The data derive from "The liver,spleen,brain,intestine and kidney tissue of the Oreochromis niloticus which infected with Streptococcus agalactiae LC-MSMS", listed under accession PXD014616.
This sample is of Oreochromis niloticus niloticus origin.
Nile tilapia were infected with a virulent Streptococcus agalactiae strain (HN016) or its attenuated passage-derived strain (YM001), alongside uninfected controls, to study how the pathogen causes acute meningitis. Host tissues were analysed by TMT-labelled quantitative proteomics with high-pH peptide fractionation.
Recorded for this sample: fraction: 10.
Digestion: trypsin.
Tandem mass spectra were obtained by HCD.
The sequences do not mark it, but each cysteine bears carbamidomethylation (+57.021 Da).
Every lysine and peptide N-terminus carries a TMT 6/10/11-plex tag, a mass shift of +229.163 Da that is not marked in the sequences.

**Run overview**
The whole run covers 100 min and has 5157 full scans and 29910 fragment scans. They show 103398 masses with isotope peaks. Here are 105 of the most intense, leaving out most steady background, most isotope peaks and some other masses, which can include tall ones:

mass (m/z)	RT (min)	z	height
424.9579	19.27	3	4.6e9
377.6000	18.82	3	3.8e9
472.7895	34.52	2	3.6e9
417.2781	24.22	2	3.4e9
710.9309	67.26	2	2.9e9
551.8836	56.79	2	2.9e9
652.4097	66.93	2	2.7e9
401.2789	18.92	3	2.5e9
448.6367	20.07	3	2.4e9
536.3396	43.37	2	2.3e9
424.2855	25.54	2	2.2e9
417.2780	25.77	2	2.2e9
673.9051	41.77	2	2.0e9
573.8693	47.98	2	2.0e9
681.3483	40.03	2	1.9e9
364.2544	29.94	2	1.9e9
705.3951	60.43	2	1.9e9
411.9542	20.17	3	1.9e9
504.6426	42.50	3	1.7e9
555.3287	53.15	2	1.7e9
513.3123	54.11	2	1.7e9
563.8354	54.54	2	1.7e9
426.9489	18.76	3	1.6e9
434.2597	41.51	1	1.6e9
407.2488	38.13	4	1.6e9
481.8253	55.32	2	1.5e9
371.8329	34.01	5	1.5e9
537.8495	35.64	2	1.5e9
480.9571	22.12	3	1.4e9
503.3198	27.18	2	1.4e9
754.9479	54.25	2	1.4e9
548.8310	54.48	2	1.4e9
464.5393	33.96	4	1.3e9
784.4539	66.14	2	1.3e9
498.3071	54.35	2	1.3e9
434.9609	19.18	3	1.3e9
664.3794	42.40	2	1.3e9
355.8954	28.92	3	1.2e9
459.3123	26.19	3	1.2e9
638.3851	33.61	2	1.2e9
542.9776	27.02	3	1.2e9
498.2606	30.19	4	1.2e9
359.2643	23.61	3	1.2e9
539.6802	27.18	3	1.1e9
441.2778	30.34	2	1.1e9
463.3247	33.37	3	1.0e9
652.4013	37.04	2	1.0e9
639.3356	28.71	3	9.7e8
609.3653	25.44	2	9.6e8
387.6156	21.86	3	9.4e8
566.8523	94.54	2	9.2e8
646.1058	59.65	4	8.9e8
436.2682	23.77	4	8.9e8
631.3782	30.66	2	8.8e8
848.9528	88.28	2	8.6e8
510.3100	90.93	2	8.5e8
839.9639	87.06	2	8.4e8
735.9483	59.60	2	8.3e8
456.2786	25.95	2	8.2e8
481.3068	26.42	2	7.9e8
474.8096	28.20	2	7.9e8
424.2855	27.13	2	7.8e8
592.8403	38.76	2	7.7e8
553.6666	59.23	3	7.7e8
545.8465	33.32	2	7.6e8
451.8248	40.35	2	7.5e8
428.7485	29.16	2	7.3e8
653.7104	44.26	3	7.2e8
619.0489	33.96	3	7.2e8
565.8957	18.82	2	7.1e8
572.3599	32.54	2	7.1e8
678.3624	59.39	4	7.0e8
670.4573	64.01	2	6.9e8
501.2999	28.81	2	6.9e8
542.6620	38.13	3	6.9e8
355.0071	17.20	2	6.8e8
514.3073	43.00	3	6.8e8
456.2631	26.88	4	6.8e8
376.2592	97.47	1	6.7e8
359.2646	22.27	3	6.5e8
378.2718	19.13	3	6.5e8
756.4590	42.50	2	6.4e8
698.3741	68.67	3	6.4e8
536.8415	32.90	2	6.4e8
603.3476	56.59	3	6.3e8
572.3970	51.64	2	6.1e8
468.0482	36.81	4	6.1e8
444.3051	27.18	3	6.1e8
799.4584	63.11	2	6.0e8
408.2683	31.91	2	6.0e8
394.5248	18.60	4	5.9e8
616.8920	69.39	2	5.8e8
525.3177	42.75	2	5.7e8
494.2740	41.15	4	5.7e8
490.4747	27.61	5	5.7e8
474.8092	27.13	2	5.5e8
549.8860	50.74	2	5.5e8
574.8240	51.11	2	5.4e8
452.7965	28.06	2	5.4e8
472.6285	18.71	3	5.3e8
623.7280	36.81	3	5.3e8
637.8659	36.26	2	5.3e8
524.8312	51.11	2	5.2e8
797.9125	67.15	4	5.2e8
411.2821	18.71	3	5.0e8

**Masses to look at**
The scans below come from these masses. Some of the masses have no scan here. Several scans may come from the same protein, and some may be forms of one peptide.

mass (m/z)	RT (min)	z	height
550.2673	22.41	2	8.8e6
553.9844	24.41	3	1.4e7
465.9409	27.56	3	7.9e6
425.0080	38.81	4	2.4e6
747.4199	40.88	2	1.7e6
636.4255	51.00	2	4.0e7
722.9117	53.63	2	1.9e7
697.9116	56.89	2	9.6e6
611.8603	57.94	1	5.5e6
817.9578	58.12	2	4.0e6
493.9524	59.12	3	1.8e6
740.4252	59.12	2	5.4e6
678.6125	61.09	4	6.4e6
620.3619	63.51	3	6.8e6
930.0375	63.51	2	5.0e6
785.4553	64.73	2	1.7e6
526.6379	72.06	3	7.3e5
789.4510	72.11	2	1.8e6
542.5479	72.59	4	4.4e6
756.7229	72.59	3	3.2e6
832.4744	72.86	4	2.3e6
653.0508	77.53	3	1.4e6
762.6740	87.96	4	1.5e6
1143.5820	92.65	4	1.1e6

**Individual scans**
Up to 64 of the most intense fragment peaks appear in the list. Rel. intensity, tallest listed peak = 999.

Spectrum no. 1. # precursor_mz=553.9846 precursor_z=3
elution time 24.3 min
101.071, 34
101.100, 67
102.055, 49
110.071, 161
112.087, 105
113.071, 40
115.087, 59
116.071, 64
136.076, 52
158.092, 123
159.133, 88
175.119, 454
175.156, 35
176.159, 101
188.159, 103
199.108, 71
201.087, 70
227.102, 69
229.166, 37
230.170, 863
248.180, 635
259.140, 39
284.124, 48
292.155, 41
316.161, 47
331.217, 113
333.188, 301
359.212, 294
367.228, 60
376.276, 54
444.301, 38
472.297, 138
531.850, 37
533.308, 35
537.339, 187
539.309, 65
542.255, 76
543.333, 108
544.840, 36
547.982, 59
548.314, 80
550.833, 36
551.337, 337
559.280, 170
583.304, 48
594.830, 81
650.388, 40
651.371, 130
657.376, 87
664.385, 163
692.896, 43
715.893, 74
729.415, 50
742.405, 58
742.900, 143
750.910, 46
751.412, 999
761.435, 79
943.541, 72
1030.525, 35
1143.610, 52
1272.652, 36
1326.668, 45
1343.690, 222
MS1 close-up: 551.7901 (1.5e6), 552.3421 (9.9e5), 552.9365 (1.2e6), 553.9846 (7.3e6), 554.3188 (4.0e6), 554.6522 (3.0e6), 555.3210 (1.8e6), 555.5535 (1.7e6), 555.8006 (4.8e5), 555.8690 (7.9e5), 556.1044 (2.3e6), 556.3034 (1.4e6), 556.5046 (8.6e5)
Candidate: ELANSKPEGTR
Probability: 0.99
Protein: Fatty acid synthase (FASN, A0A669BQD2)
Explained peaks: immonium E at 102.06 | immonium R-NH3 at 112.09 | y_1-NH3 at 158.09 | y_1 at 175.12 | tag ion at 230.17 | y_2-NH3 at 259.14 | int(PEG) at 284.12 | y_3-NH3 at 316.16 | a_1 at 331.22 | y_3 at 333.19 | b_1 at 359.21 | a_2 at 444.30 | b_2 at 472.30 | y_5-NH3 at 542.26 | b_3 at 543.33 | precursor-H2O^3+ at 547.98 | precursor-NH3^3+ at 548.31 | b_6^2+ at 551.34 | y_5 at 559.28 | y_9^2+ at 594.83 | y_10^2+ at 651.37 | b_4 at 657.38 | b_8^2+ at 664.39 | b_9^2+ at 692.90

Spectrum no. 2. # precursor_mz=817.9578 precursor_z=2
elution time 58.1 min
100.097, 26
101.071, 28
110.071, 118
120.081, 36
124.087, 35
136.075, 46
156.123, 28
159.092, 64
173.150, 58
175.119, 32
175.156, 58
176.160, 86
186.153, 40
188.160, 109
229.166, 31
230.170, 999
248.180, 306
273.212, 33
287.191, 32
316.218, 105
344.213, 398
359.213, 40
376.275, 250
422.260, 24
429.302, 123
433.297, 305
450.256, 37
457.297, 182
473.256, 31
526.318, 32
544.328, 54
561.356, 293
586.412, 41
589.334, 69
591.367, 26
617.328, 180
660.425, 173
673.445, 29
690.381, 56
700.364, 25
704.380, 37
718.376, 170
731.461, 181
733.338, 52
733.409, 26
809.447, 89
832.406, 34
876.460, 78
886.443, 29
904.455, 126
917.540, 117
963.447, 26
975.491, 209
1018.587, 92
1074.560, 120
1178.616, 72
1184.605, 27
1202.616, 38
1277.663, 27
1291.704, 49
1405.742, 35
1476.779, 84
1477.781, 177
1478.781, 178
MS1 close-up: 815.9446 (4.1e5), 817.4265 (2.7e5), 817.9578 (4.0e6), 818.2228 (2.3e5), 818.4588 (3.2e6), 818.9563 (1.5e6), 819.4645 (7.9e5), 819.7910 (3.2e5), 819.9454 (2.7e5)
Candidate: NLCTWAVQGK
Probability: 0.99
Protein: Zgc:162944 (zgc:162944, A0A669F5Y5)
Explained peaks: immonium Q at 101.07 | immonium W at 159.09 | tag ion at 230.17 | a_1 at 316.22 | b_1 at 344.21 | y_1 at 376.28 | a_2 at 429.30 | y_2 at 433.30 | b_2 at 457.30 | y_3-NH3 at 544.33 | y_3 at 561.36 | a_3 at 589.33 | b_3 at 617.33 | y_4 at 660.43 | a_4 at 690.38 | b_4-H2O at 700.36 | b_4 at 718.38 | y_5 at 731.46 | precursor-NH3^2+ at 809.45 | a_5 at 876.46 | b_5-H2O at 886.44 | b_5 at 904.46 | y_6 at 917.54 | b_6 at 975.49 | y_7 at 1018.59 | b_7 at 1074.56 | y_8 at 1178.62 | b_8-H2O at 1184.61 | b_8 at 1202.62 | y_9 at 1291.70

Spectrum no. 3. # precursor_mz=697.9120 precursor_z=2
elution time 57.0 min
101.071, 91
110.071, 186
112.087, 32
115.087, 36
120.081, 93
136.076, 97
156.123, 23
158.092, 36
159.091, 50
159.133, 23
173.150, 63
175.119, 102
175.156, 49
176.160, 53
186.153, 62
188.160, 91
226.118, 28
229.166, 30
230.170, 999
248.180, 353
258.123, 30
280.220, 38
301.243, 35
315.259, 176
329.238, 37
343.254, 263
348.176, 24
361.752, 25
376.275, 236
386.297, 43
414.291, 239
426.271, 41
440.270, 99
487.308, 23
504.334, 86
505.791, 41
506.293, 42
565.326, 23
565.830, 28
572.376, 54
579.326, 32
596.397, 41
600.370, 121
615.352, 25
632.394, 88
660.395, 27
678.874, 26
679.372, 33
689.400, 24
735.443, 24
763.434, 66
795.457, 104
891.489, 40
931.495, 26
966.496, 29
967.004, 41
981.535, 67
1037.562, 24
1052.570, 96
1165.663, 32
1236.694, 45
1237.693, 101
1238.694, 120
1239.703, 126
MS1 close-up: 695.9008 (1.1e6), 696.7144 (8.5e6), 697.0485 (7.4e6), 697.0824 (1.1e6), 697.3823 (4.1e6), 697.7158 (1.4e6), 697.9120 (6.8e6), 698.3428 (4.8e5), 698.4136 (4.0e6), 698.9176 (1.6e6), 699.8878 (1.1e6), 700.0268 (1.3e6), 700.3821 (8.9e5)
Candidate: LAWYQQK
Probability: 0.70
Also possible: IAWYQQK [0.30]
Mass alone cannot separate the I and L versions.
Protein: Ig-like domain-containing protein (A0A669EDB6)
Explained peaks for the leading candidate: immonium Q at 101.07 | immonium Y at 136.08 | immonium W at 159.09 | tag ion at 230.17 | a_1 at 315.26 | b_1 at 343.25 | y_1 at 376.28 | a_2 at 386.30 | b_2 at 414.29 | y_2-NH3 at 487.31 | y_2 at 504.33 | a_3 at 572.38 | b_3 at 600.37 | y_3 at 632.39 | precursor-NH3^2+ at 689.40 | a_4 at 735.44 | b_4 at 763.43 | y_4 at 795.46 | b_5 at 891.49 | y_5 at 981.54 | y_6 at 1052.57

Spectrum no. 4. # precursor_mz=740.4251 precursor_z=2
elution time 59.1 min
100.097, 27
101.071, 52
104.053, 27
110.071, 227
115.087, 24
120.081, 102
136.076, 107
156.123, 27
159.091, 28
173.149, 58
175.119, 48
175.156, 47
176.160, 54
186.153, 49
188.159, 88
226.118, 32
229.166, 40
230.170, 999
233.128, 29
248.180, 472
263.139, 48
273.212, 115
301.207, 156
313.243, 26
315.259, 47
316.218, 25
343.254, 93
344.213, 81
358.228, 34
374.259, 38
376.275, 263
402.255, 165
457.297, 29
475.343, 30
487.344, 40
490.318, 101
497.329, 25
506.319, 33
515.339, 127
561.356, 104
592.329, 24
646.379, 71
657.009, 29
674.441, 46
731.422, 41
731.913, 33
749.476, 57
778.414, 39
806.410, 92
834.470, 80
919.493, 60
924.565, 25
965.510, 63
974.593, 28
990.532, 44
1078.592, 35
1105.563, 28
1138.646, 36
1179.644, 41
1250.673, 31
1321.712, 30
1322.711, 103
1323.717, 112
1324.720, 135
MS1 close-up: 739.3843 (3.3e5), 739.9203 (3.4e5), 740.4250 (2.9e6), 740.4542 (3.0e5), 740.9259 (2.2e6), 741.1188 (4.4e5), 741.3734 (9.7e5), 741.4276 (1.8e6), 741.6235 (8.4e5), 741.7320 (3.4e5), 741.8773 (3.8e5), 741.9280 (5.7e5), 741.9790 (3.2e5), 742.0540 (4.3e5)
Candidate: ATLMCLANK
Probability: 0.99
Protein: Ig-like domain-containing protein (A0A669EDB6)
Explained peaks: immonium M at 104.05 | tag ion at 230.17 | a_1 at 273.21 | b_1 at 301.21 | a_2 at 374.26 | y_1 at 376.28 | b_2 at 402.26 | a_3 at 487.34 | y_2 at 490.32 | b_3-H2O at 497.33 | b_3 at 515.34 | y_3 at 561.36 | b_4 at 646.38 | y_4 at 674.44 | precursor-H2O^2+ at 731.42 | precursor-NH3^2+ at 731.91 | a_5 at 778.41 | b_5 at 806.41 | y_5 at 834.47 | b_6 at 919.49 | y_6 at 965.51 | b_7 at 990.53 | y_7 at 1078.59 | y_8 at 1179.64

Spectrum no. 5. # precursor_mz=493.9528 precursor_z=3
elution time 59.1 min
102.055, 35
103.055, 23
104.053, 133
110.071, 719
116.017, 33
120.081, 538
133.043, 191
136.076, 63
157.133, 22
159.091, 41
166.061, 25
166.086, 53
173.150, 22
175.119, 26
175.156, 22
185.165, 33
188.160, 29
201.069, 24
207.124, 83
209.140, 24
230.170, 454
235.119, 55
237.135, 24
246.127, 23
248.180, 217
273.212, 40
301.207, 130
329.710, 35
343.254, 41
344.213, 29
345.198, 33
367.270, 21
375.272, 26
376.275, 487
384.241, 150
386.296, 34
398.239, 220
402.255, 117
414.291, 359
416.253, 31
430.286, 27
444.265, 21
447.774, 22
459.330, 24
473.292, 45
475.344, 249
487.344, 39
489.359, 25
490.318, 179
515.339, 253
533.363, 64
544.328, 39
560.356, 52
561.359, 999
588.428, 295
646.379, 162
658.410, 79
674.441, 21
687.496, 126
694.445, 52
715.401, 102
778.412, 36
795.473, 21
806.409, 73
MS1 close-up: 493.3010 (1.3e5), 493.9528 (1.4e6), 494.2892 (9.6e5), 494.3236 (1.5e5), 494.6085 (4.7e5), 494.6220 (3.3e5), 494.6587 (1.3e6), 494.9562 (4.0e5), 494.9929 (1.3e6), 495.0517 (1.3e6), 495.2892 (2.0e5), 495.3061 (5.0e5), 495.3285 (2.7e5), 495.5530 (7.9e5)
Same neutral mass as scan 4, at another charge and at about the same time. Recurring here: scan 4's b_2, b_3, b_4, b_5, y_1, y_2, y_3 and y_4.
Candidate: ATLMCLANK
Probability: 0.99
Protein: Ig-like domain-containing protein (A0A669EDB6)
Explained peaks: immonium M at 104.05 | immonium C(cam) at 133.04 | tag ion at 230.17 | a_1 at 273.21 | b_1 at 301.21 | y_1 at 376.28 | b_2-H2O at 384.24 | b_2 at 402.26 | y_2-NH3 at 473.29 | a_3 at 487.34 | y_2 at 490.32 | b_3 at 515.34 | y_3-NH3 at 544.33 | y_3 at 561.36 | b_4 at 646.38 | y_4 at 674.44 | a_5 at 778.41 | b_5 at 806.41
Apparently also in the isolation window: ALFPHVLVK, charge 3, m/z 494.66; its peaks: b_2 at 414.29 | y_2 at 475.34 | y_3 at 588.43 | b_4 at 658.41 | y_4 at 687.50 | b_5 at 795.47

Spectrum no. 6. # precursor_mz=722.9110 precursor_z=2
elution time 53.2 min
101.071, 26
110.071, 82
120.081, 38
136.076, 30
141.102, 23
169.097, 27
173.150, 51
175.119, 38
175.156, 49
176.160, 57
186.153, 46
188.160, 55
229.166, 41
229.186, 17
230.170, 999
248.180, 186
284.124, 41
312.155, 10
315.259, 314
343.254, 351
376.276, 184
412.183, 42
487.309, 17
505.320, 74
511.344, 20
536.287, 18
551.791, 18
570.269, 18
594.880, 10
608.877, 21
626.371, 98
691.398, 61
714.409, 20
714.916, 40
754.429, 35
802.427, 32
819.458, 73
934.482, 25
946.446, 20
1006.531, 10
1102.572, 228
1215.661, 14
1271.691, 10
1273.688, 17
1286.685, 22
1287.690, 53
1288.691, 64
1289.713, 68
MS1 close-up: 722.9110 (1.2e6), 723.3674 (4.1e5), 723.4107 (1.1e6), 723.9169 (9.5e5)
Candidate: LPADQWEK
Probability: 0.99
Protein: a variant or close relative of Ig-like domain-containing protein (A0A669EDB6)
Explained peaks: immonium Q at 101.07 | int(PA-CO) at 141.10 | int(PA) at 169.10 | tag ion at 230.17 | int(PAD) at 284.12 | a_1 at 315.26 | b_1 at 343.25 | y_1 at 376.28 | int(PADQ) at 412.18 | y_2-H2O at 487.31 | y_2 at 505.32 | b_3 at 511.34 | y_7^2+ at 551.79 | b_4 at 626.37 | y_3 at 691.40 | b_5 at 754.43 | y_4-NH3 at 802.43 | y_4 at 819.46 | y_5 at 934.48 | y_7 at 1102.57

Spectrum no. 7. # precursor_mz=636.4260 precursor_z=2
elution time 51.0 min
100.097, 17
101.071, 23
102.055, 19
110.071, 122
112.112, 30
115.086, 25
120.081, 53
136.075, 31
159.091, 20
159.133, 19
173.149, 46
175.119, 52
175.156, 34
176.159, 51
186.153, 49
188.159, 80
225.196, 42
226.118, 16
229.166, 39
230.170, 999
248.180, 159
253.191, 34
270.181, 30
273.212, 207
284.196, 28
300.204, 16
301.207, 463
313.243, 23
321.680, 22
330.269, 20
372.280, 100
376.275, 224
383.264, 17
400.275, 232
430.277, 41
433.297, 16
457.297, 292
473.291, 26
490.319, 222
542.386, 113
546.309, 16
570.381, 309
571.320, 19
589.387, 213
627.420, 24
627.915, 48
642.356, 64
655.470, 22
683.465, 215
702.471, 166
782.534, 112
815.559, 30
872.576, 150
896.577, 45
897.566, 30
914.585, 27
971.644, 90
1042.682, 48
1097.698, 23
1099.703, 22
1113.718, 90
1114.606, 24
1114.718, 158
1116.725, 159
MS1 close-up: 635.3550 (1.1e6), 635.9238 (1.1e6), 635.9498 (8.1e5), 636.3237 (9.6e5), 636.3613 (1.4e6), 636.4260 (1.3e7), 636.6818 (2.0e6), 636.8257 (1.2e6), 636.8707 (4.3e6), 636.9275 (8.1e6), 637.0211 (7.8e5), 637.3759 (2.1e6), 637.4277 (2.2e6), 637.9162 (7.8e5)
Candidate: GVAILVNK
Probability: 0.70
Protein: Reverse transcriptase domain-containing protein (A0A669D9S1), if the peptide is right
Explained peaks: tag ion at 230.17 | int(VAI) at 284.20 | y_1 at 376.28 | b_3 at 457.30 | y_2-NH3 at 473.29 | y_2 at 490.32 | a_4 at 542.39 | b_4 at 570.38 | y_3 at 589.39 | precursor-H2O^2+ at 627.42 | precursor-NH3^2+ at 627.92 | a_5 at 655.47 | b_5 at 683.47 | y_4 at 702.47 | b_6 at 782.53 | y_5 at 815.56 | b_7 at 896.58

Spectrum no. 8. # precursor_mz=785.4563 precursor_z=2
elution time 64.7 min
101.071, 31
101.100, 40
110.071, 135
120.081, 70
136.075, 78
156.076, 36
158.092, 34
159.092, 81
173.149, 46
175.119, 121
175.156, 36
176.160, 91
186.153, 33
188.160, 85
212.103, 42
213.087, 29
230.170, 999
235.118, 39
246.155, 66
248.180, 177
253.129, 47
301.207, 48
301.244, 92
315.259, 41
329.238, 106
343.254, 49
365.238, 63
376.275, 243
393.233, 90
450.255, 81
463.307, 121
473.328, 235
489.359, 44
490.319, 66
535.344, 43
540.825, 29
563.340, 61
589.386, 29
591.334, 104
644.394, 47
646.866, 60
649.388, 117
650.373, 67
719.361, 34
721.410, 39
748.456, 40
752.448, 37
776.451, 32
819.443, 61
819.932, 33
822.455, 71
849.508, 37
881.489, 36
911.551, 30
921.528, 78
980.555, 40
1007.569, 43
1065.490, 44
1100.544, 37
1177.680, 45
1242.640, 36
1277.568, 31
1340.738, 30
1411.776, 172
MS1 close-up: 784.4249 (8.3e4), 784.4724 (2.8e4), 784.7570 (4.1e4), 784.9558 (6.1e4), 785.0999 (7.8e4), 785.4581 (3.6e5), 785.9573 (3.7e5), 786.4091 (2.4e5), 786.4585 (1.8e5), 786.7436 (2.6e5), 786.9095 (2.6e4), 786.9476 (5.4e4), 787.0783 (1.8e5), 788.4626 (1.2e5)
Candidate: YGLSATVWSK
Probability: 0.99
Protein: 2-aminomuconic semialdehyde dehydrogenase (ALDH8A1, I3IVE4)
Explained peaks: immonium Y at 136.08 | immonium W at 159.09 | tag ion at 230.17 | a_1 at 365.24 | y_1 at 376.28 | b_1 at 393.23 | b_2 at 450.26 | y_2 at 463.31 | a_3 at 535.34 | b_3 at 563.34 | y_3 at 649.39 | b_4 at 650.37 | b_5 at 721.41 | y_4 at 748.46 | precursor-H2O^2+ at 776.45 | b_6 at 822.46 | y_5 at 849.51 | b_7 at 921.53 | y_7 at 1007.57 | y_9 at 1177.68
Apparently also in the isolation window: VFDVEYVNK, charge 2, m/z 785.95; its peaks: y_2 at 490.32 | y_3 at 589.39 | b_3 at 591.33 | y_4 at 752.45 | b_5 at 819.44 | y_5 at 881.49

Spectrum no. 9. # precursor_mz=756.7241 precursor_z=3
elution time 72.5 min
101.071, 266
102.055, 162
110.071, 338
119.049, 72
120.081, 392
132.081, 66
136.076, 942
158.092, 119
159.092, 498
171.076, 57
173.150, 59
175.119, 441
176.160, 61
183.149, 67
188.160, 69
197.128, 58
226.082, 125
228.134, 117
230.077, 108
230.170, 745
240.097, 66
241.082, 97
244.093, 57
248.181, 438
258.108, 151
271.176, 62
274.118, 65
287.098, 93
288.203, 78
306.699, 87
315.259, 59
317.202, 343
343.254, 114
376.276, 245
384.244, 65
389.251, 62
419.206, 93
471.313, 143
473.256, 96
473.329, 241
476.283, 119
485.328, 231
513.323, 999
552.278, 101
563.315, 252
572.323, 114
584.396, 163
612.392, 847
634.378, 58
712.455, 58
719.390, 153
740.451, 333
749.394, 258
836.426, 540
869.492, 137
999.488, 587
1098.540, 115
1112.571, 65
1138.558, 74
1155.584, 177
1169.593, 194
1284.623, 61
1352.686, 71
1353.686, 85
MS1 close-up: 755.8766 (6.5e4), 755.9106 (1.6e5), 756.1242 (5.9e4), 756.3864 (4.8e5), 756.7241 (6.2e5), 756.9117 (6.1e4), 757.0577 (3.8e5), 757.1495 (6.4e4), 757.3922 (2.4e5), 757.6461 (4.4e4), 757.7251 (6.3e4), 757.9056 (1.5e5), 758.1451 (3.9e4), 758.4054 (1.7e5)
Candidate: SPVVQENDGLYSWSSTLR with an M+1 precursor
Probability: 0.99
Protein: Ig-like domain-containing protein (A0A669EDB6)
Explained peaks: immonium Q at 101.07 | immonium E at 102.06 | immonium Y at 136.08 | y_1-NH3 at 158.09 | immonium W at 159.09 | y_1 at 175.12 | int(PV) at 197.13 | int(EN-H2O) at 226.08 | int(VQ) at 228.13 | int(ND) at 230.08 | tag ion at 230.17 | int(QE-H2O) at 240.10 | int(EN) at 244.09 | int(QE) at 258.11 | y_2-NH3 at 271.18 | int(SW) at 274.12 | int(NDG) at 287.10 | y_2 at 288.20 | b_1 at 317.20 | y_3 at 389.25 | y_4 at 476.28 | a_3 at 485.33 | b_3 at 513.32 | y_5 at 563.32 | a_4 at 584.40 | b_4 at 612.39 | a_5 at 712.46 | b_5 at 740.45 | y_6 at 749.39 | y_7 at 836.43 | b_6 at 869.49 | y_8 at 999.49 | y_9 at 1112.57 | b_9-NH3 at 1138.56 | b_9 at 1155.58 | y_10 at 1169.59 | y_11 at 1284.62

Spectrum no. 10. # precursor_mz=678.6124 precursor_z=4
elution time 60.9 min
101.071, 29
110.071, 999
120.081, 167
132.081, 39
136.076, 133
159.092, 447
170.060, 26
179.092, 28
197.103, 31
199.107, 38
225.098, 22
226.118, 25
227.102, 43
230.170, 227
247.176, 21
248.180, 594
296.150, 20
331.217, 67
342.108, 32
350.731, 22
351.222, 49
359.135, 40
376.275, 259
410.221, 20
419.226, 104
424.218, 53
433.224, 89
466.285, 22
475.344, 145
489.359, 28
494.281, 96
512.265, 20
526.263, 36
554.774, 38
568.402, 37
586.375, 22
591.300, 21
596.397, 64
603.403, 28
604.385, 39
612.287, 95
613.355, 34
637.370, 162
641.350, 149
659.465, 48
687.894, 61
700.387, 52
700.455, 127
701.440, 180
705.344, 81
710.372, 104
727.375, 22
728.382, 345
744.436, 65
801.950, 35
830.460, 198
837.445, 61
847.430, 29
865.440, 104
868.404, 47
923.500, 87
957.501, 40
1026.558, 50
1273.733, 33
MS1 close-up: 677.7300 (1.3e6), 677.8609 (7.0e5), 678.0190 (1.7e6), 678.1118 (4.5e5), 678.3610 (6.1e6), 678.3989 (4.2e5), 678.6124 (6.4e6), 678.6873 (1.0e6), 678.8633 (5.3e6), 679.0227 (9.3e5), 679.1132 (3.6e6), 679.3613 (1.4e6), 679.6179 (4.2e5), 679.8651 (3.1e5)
Candidate: unidentified

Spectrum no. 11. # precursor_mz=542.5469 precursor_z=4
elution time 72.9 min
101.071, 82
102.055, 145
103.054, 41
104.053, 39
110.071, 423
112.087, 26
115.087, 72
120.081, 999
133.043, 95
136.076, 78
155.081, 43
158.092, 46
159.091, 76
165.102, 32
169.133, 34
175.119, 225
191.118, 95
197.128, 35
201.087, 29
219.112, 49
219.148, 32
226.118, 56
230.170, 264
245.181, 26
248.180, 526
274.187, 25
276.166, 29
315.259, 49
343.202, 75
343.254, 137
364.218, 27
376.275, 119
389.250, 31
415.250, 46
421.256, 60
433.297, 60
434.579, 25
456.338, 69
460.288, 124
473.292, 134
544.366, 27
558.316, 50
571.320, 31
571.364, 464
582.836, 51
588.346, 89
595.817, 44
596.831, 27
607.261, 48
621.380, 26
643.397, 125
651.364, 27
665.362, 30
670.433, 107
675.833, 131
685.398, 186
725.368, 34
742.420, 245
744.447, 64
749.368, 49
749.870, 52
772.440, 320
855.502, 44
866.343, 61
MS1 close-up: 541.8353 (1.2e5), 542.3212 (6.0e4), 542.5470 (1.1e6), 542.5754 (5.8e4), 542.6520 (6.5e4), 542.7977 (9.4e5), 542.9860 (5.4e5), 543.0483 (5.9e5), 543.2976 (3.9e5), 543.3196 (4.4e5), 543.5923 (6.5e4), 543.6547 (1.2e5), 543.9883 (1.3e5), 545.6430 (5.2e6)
Candidate: unidentified

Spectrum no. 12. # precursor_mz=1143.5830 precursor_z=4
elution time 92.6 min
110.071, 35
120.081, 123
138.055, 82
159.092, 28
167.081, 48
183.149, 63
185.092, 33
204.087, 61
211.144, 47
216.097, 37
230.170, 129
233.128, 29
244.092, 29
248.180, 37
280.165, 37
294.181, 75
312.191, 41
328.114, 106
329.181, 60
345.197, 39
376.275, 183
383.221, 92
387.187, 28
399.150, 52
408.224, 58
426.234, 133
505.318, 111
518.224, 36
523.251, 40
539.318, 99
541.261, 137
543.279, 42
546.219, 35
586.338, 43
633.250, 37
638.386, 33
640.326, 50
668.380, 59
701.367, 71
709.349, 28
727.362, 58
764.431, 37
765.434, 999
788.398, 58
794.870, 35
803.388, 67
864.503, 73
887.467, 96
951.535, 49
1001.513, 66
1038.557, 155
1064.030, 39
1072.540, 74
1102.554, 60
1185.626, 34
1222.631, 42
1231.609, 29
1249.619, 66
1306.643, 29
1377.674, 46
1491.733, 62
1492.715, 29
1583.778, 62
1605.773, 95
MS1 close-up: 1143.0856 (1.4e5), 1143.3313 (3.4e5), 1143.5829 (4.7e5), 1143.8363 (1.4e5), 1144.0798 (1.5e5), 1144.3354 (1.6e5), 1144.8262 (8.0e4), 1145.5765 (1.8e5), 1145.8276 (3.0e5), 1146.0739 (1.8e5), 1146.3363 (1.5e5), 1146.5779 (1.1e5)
Candidate: not identified

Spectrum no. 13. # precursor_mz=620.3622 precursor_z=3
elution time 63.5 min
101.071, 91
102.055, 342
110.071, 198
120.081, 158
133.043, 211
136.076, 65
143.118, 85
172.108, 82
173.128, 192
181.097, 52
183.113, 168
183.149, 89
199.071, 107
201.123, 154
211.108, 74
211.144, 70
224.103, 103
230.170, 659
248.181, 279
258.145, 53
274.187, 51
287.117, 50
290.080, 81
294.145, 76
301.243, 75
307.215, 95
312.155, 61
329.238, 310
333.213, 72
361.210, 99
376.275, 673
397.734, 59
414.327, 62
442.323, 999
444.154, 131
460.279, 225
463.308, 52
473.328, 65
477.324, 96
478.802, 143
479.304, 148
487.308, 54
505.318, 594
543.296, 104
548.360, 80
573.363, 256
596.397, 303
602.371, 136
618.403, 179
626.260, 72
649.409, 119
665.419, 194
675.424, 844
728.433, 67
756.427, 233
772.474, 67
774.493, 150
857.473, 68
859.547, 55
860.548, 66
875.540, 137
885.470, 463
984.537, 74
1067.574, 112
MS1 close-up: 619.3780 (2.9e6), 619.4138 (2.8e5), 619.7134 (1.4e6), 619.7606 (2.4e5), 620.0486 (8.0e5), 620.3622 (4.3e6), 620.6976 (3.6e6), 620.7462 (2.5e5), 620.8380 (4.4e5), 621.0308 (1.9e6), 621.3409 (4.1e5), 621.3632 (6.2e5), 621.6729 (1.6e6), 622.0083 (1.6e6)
Candidate: VIPGCEVTVGIEK
Probability: 0.99
Protein: Zgc:162944 (zgc:162944, A0A669F5Y5)
Explained peaks: immonium E at 102.06 | immonium C(cam) at 133.04 | int(VT-CO) at 173.13 | int(VT-H2O) at 183.11 | int(IP-CO) at 183.15 | int(VT) at 201.12 | int(IP) at 211.14 | tag ion at 230.17 | int(TVG) at 258.15 | int(CE) at 290.08 | a_1 at 301.24 | b_1 at 329.24 | y_1 at 376.28 | a_2 at 414.33 | b_2 at 442.32 | int(PGCE) at 444.15 | y_7-H2O^2+ at 478.80 | y_7-H2O^2+ M+1 at 479.30 | y_2-H2O at 487.31 | y_2 at 505.32 | b_4 at 596.40 | y_3 at 618.40 | y_4 at 675.42 | a_5 at 728.43 | b_5 at 756.43 | y_5 at 774.49 | a_6 at 857.47 | y_6 at 875.54 | b_6 at 885.47 | b_7 at 984.54 | b_8-H2O at 1067.57

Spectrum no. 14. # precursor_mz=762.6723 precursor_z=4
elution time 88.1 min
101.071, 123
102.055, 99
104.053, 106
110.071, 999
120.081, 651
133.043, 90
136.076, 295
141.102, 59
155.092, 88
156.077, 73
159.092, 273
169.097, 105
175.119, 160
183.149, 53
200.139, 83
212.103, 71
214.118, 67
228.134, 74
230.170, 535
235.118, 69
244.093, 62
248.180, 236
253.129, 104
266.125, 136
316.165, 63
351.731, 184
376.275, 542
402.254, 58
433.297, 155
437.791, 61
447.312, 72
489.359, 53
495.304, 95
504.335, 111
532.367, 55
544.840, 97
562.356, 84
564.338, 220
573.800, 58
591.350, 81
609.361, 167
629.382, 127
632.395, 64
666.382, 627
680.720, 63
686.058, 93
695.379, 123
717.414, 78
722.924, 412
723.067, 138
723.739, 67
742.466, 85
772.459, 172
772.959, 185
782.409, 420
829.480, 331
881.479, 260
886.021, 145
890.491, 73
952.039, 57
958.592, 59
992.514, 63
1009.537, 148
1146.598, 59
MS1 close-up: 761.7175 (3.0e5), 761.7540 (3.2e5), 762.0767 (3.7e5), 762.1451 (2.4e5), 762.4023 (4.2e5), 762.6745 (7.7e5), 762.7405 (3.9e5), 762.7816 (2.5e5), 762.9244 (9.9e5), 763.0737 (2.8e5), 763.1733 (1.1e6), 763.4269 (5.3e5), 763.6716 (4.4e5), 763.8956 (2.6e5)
Candidate: KDTVSVENIVNLMHQVSMGMK
Probability: 0.99
Protein: Tyrosine-protein kinase (ZAP70, A0A669DTT9)
Explained peaks: immonium Q at 101.07 | immonium E at 102.06 | immonium M at 104.05 | immonium H at 110.07 | int(NI-CO) at 200.14 | int(VN) at 214.12 | int(NI) at 228.13 | tag ion at 230.17 | int(EN) at 244.09 | int(HQ) at 266.13 | b_2^2+ at 351.73 | y_1 at 376.28 | b_3^2+ at 402.25 | b_5^2+ at 495.30 | b_6^2+ at 544.84 | y_3 at 564.34 | y_8^2+ at 573.80 | b_7^2+ at 609.36 | b_8^2+ at 666.38 | y_4 at 695.38 | b_9^2+ at 722.92 | b_15^3+ at 723.07 | b_10^2+ at 772.46 | b_10^2+ M+1 at 772.96 | y_5 at 782.41 | b_11^2+ at 829.48 | y_6 at 881.48 | b_12^2+ at 886.02 | y_7-NH3 at 992.51 | y_7 at 1009.54 | y_8 at 1146.60

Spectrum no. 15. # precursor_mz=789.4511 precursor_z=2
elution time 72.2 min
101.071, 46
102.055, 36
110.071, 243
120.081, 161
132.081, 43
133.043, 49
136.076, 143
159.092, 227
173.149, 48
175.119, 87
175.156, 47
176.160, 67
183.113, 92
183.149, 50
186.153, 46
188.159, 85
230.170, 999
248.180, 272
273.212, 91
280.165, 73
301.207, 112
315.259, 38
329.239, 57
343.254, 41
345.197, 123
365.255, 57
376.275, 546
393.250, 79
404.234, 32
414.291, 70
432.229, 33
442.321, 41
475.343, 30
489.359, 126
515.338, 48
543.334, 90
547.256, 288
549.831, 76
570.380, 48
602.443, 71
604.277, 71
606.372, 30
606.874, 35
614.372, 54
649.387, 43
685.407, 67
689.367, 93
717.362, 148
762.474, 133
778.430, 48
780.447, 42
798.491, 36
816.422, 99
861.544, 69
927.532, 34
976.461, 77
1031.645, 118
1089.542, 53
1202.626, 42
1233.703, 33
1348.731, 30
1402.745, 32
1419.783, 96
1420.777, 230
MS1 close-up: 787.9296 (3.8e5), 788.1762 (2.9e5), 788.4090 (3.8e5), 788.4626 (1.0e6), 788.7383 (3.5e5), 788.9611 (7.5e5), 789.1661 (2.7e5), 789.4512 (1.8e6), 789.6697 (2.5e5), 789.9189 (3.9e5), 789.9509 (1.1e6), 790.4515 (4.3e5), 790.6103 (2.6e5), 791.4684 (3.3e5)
Candidate: DSDGLVCLLK
Probability: 0.99
Protein: Tyrosine-protein kinase (ZAP70, A0A669DTT9)
Explained peaks: immonium C(cam) at 133.04 | tag ion at 230.17 | b_1 at 345.20 | y_1 at 376.28 | a_2 at 404.23 | b_2 at 432.23 | y_2 at 489.36 | b_3 at 547.26 | y_3 at 602.44 | b_4 at 604.28 | a_5 at 689.37 | b_5 at 717.36 | y_4 at 762.47 | precursor-H2O^2+ at 780.45 | b_6 at 816.42 | y_5 at 861.54 | b_7 at 976.46 | y_7 at 1031.65 | b_8 at 1089.54 | b_9 at 1202.63 | y_9 at 1233.70

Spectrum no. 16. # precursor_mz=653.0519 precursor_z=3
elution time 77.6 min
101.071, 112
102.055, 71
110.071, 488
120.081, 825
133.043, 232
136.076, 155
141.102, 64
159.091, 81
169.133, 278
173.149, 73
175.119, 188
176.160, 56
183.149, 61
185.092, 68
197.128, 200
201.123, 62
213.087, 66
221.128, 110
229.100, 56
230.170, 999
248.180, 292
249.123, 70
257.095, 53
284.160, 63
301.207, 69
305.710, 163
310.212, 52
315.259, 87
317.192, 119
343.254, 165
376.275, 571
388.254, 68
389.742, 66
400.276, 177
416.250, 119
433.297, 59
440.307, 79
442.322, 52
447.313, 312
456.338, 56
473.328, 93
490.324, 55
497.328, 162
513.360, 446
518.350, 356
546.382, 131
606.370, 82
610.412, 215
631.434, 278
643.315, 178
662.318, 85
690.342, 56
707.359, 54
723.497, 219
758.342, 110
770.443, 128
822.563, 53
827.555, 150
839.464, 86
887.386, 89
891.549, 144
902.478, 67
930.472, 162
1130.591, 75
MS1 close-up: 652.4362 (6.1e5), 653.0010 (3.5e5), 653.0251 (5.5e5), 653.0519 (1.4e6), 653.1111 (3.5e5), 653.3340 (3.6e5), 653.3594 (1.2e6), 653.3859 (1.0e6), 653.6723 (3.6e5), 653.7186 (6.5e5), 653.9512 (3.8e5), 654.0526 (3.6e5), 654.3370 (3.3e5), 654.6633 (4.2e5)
Candidate: PIGLCCISPVLAAK
Probability: 0.99
Protein: Zgc:162944 (zgc:162944, A0A669F5Y5)
Explained peaks: immonium C(cam) at 133.04 | tag ion at 230.17 | int(SPV) at 284.16 | int(PVL) at 310.21 | y_1 at 376.28 | b_2 at 440.31 | y_2 at 447.31 | b_3 at 497.33 | y_3 at 518.35 | b_4 at 610.41 | y_4 at 631.43 | b_5 at 770.44 | y_6 at 827.56 | a_6 at 902.48 | b_6 at 930.47 | b_8 at 1130.59

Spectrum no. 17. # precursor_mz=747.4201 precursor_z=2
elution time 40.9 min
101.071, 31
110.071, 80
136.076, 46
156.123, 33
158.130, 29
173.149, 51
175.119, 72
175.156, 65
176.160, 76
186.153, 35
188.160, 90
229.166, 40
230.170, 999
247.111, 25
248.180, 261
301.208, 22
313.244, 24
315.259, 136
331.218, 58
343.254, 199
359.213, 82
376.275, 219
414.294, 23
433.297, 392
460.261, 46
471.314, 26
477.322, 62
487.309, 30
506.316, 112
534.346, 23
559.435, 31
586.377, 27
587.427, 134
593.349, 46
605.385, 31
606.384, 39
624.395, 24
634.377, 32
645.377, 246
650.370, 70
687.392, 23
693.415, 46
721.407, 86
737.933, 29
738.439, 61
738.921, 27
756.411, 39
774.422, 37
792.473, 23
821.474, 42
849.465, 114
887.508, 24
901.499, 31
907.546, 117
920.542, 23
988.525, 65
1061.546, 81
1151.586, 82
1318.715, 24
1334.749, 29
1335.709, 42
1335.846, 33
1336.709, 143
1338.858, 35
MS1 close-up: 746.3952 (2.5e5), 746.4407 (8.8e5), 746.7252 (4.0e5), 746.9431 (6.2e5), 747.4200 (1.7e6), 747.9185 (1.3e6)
Candidate: LYSGAQPDGK
Probability: 0.99
Protein: Tyrosine-protein kinase (ZAP70, A0A669DTT9)
Explained peaks: immonium Q at 101.07 | immonium Y at 136.08 | tag ion at 230.17 | a_1 at 315.26 | b_1 at 343.25 | y_1 at 376.28 | y_2 at 433.30 | b_2 at 506.32 | b_3 at 593.35 | y_4 at 645.38 | b_4 at 650.37 | a_5 at 693.42 | b_5 at 721.41 | y_5-NH3 at 756.41 | a_6 at 821.47 | b_6 at 849.47 | y_7 at 901.50 | y_8 at 988.53 | b_8 at 1061.55 | y_9 at 1151.59

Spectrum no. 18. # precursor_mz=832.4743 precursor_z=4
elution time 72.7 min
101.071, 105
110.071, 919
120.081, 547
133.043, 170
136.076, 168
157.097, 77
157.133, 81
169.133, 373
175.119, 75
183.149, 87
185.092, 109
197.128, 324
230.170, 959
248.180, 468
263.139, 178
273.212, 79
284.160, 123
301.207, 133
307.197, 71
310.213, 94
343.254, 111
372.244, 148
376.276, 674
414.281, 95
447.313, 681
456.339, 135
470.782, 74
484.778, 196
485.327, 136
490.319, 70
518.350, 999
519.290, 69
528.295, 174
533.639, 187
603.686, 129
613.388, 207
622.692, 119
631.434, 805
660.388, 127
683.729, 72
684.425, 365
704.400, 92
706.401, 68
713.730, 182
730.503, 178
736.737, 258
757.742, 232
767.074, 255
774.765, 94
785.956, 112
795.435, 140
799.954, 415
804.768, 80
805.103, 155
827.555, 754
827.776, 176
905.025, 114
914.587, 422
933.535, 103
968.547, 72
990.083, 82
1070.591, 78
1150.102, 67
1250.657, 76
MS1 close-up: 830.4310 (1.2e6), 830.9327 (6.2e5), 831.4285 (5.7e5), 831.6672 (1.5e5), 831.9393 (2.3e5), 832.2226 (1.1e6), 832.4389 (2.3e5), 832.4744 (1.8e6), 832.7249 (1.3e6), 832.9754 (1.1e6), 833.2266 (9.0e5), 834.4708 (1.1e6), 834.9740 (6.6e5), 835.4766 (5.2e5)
Candidate: AALQAFHSEGKPIGLCCISPVLAAK with an M+1 precursor
Probability: 0.99
Protein: Zgc:162944 (zgc:162944, A0A669F5Y5)
Explained peaks: immonium Q at 101.07 | immonium H at 110.07 | immonium F at 120.08 | immonium C(cam) at 133.04 | int(SP-CO) at 157.10 | int(PV-CO) at 169.13 | int(SP) at 185.09 | int(PV) at 197.13 | tag ion at 230.17 | a_1 at 273.21 | int(SPV) at 284.16 | b_1 at 301.21 | int(PVL) at 310.21 | b_2 at 372.24 | y_1 at 376.28 | y_6^2+ at 414.28 | y_2 at 447.31 | b_7^2+ at 484.78 | b_3 at 485.33 | y_3 at 518.35 | b_8-H2O^2+ at 519.29 | b_8^2+ at 528.30 | b_11^3+ at 533.64 | b_13^3+ at 603.69 | b_4 at 613.39 | b_14^3+ at 622.69 | y_4 at 631.43 | b_15^3+ at 660.39 | b_5 at 684.43 | b_16^3+ at 713.73 | y_5 at 730.50 | b_17^3+ at 767.07 | b_11^2+ at 799.95 | b_18^3+ at 804.77 | b_18^3+ M+1 at 805.10 | y_6 at 827.56 | b_13^2+ at 905.03 | y_7 at 914.59 | b_14^2+ at 933.54 | b_7 at 968.55 | b_15^2+ at 990.08 | b_17^2+ at 1150.10

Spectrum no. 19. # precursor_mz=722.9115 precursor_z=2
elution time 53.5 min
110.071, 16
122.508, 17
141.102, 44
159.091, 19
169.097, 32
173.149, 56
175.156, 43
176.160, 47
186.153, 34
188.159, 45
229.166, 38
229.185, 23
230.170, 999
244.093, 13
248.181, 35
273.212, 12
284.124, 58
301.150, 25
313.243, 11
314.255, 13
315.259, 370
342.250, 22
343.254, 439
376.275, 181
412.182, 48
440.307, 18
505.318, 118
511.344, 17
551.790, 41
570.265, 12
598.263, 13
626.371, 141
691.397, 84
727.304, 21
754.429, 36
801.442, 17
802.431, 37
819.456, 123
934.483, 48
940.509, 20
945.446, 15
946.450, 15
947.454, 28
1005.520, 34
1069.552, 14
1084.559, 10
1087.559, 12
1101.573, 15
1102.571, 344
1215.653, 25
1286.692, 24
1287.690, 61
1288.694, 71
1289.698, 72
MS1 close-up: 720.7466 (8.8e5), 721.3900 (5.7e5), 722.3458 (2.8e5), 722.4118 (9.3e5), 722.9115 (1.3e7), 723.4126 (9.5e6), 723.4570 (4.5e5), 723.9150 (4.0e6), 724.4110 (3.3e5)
Same precursor as scan 6 and at about the same time. Recurring here: scan 6's b_5, y_1, y_2, y_3, y_4, y_5, y_7 and y_7^2+.
Candidate: LPADQWEK
Probability: 0.99
Protein: a variant or close relative of Ig-like domain-containing protein (A0A669EDB6)
Explained peaks: int(PA-CO) at 141.10 | immonium W at 159.09 | int(PA) at 169.10 | tag ion at 230.17 | int(DQ) at 244.09 | int(PAD) at 284.12 | a_1 at 315.26 | b_1 at 343.25 | y_1 at 376.28 | int(PADQ) at 412.18 | b_2 at 440.31 | y_2 at 505.32 | b_3 at 511.34 | y_7^2+ at 551.79 | int(PADQW) at 598.26 | b_4 at 626.37 | y_3 at 691.40 | int(PADQWE) at 727.30 | b_5 at 754.43 | y_4-H2O at 801.44 | y_4-NH3 at 802.43 | y_4 at 819.46 | y_5 at 934.48 | b_6 at 940.51 | y_6 at 1005.52 | b_7 at 1069.55 | y_7-H2O at 1084.56 | y_7 at 1102.57

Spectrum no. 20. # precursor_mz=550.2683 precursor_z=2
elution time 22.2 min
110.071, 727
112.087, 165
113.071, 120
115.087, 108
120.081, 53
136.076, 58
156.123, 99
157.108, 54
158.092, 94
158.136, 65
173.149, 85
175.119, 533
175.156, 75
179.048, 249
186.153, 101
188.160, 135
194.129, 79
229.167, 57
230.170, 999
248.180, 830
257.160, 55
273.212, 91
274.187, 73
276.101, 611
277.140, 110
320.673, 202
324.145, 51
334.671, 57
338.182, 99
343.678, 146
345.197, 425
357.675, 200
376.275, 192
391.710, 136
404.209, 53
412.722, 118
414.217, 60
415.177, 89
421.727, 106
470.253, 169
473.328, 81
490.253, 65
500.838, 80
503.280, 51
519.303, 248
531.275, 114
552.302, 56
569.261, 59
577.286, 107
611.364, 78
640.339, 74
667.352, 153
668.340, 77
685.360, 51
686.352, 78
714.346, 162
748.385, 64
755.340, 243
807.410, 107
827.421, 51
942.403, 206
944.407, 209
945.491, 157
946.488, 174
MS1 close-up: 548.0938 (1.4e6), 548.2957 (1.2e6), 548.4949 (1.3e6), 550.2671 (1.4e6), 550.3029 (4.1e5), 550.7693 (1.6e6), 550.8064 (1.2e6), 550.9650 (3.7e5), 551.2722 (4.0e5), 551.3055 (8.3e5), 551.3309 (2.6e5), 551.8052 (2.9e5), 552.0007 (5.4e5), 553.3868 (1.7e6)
Candidate: no confident match

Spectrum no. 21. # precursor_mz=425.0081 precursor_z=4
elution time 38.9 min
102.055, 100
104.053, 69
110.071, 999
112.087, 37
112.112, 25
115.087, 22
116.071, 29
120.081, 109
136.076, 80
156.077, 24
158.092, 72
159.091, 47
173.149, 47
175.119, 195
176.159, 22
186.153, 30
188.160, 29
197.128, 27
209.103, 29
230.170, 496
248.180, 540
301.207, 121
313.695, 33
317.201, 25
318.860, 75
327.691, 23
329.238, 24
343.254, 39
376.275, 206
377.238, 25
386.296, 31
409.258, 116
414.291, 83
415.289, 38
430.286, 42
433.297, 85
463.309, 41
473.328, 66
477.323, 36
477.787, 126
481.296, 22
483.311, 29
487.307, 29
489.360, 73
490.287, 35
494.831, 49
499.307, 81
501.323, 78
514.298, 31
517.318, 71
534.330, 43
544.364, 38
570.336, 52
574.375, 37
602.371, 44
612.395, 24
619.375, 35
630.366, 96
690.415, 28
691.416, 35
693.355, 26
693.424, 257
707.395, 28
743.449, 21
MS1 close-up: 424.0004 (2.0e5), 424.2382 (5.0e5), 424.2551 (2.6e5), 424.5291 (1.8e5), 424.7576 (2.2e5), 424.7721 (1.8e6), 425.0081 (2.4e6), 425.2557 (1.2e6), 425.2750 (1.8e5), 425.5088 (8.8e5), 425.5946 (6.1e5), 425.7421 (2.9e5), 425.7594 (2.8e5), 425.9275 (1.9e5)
Candidate: unknown

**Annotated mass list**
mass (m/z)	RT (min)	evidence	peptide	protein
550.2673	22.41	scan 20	unlabelled	-
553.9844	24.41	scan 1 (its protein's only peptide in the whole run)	ELANSKPEGTR	FASN (rests on one peptide)
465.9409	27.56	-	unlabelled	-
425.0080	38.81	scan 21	unlabelled	-
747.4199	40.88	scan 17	LYSGAQPDGK	ZAP70
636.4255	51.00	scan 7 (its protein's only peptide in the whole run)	GVAILVNK (uncertain)	Reverse transcriptase domain-containing protein (A0A669D9S1), if the peptide is right (rests on one peptide)
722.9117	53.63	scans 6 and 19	LPADQWEK	a variant or close relative of Ig-like domain-containing protein (A0A669EDB6)
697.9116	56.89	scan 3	LAWYQQK (I or L uncertain)	Ig-like domain-containing protein (A0A669EDB6)
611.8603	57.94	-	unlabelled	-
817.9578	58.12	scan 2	NLCTWAVQGK	Zgc:162944 (A0A669F5Y5)
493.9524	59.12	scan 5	ATLMCLANK	Ig-like domain-containing protein (A0A669EDB6)
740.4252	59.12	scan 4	ATLMCLANK	Ig-like domain-containing protein (A0A669EDB6)
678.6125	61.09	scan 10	unlabelled	-
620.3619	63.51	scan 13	VIPGCEVTVGIEK	Zgc:162944 (A0A669F5Y5)
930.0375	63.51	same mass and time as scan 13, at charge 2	VIPGCEVTVGIEK	Zgc:162944 (A0A669F5Y5)
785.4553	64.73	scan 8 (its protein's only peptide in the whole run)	YGLSATVWSK	ALDH8A1 (rests on one peptide)
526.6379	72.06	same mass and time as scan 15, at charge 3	DSDGLVCLLK	ZAP70
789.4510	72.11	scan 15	DSDGLVCLLK	ZAP70
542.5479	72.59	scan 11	unlabelled	-
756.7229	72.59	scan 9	SPVVQENDGLYSWSSTLR with an M+1 precursor	Ig-like domain-containing protein (A0A669EDB6)
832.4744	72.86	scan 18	AALQAFHSEGKPIGLCCISPVLAAK with an M+1 precursor	Zgc:162944 (A0A669F5Y5)
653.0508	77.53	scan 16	PIGLCCISPVLAAK	Zgc:162944 (A0A669F5Y5)
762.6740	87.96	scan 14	KDTVSVENIVNLMHQVSMGMK	ZAP70
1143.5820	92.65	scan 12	unlabelled	-

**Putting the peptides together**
- Scans 2, 13, 16 and 18: 4 peptides of Zgc:162944 (zgc:162944, A0A669F5Y5). These scans cover residues 130-139 and 149-186 of its 253 residues.
- Scans 3, 4, 5, 6, 9 and 19: 4 peptides of Ig-like domain-containing protein (A0A669EDB6) or of its close relatives.
- Scans 14, 15 and 17: 3 peptides of Tyrosine-protein kinase (ZAP70, A0A669DTT9). These scans cover residues 91-100, 178-187 and 442-462 of its 634 residues.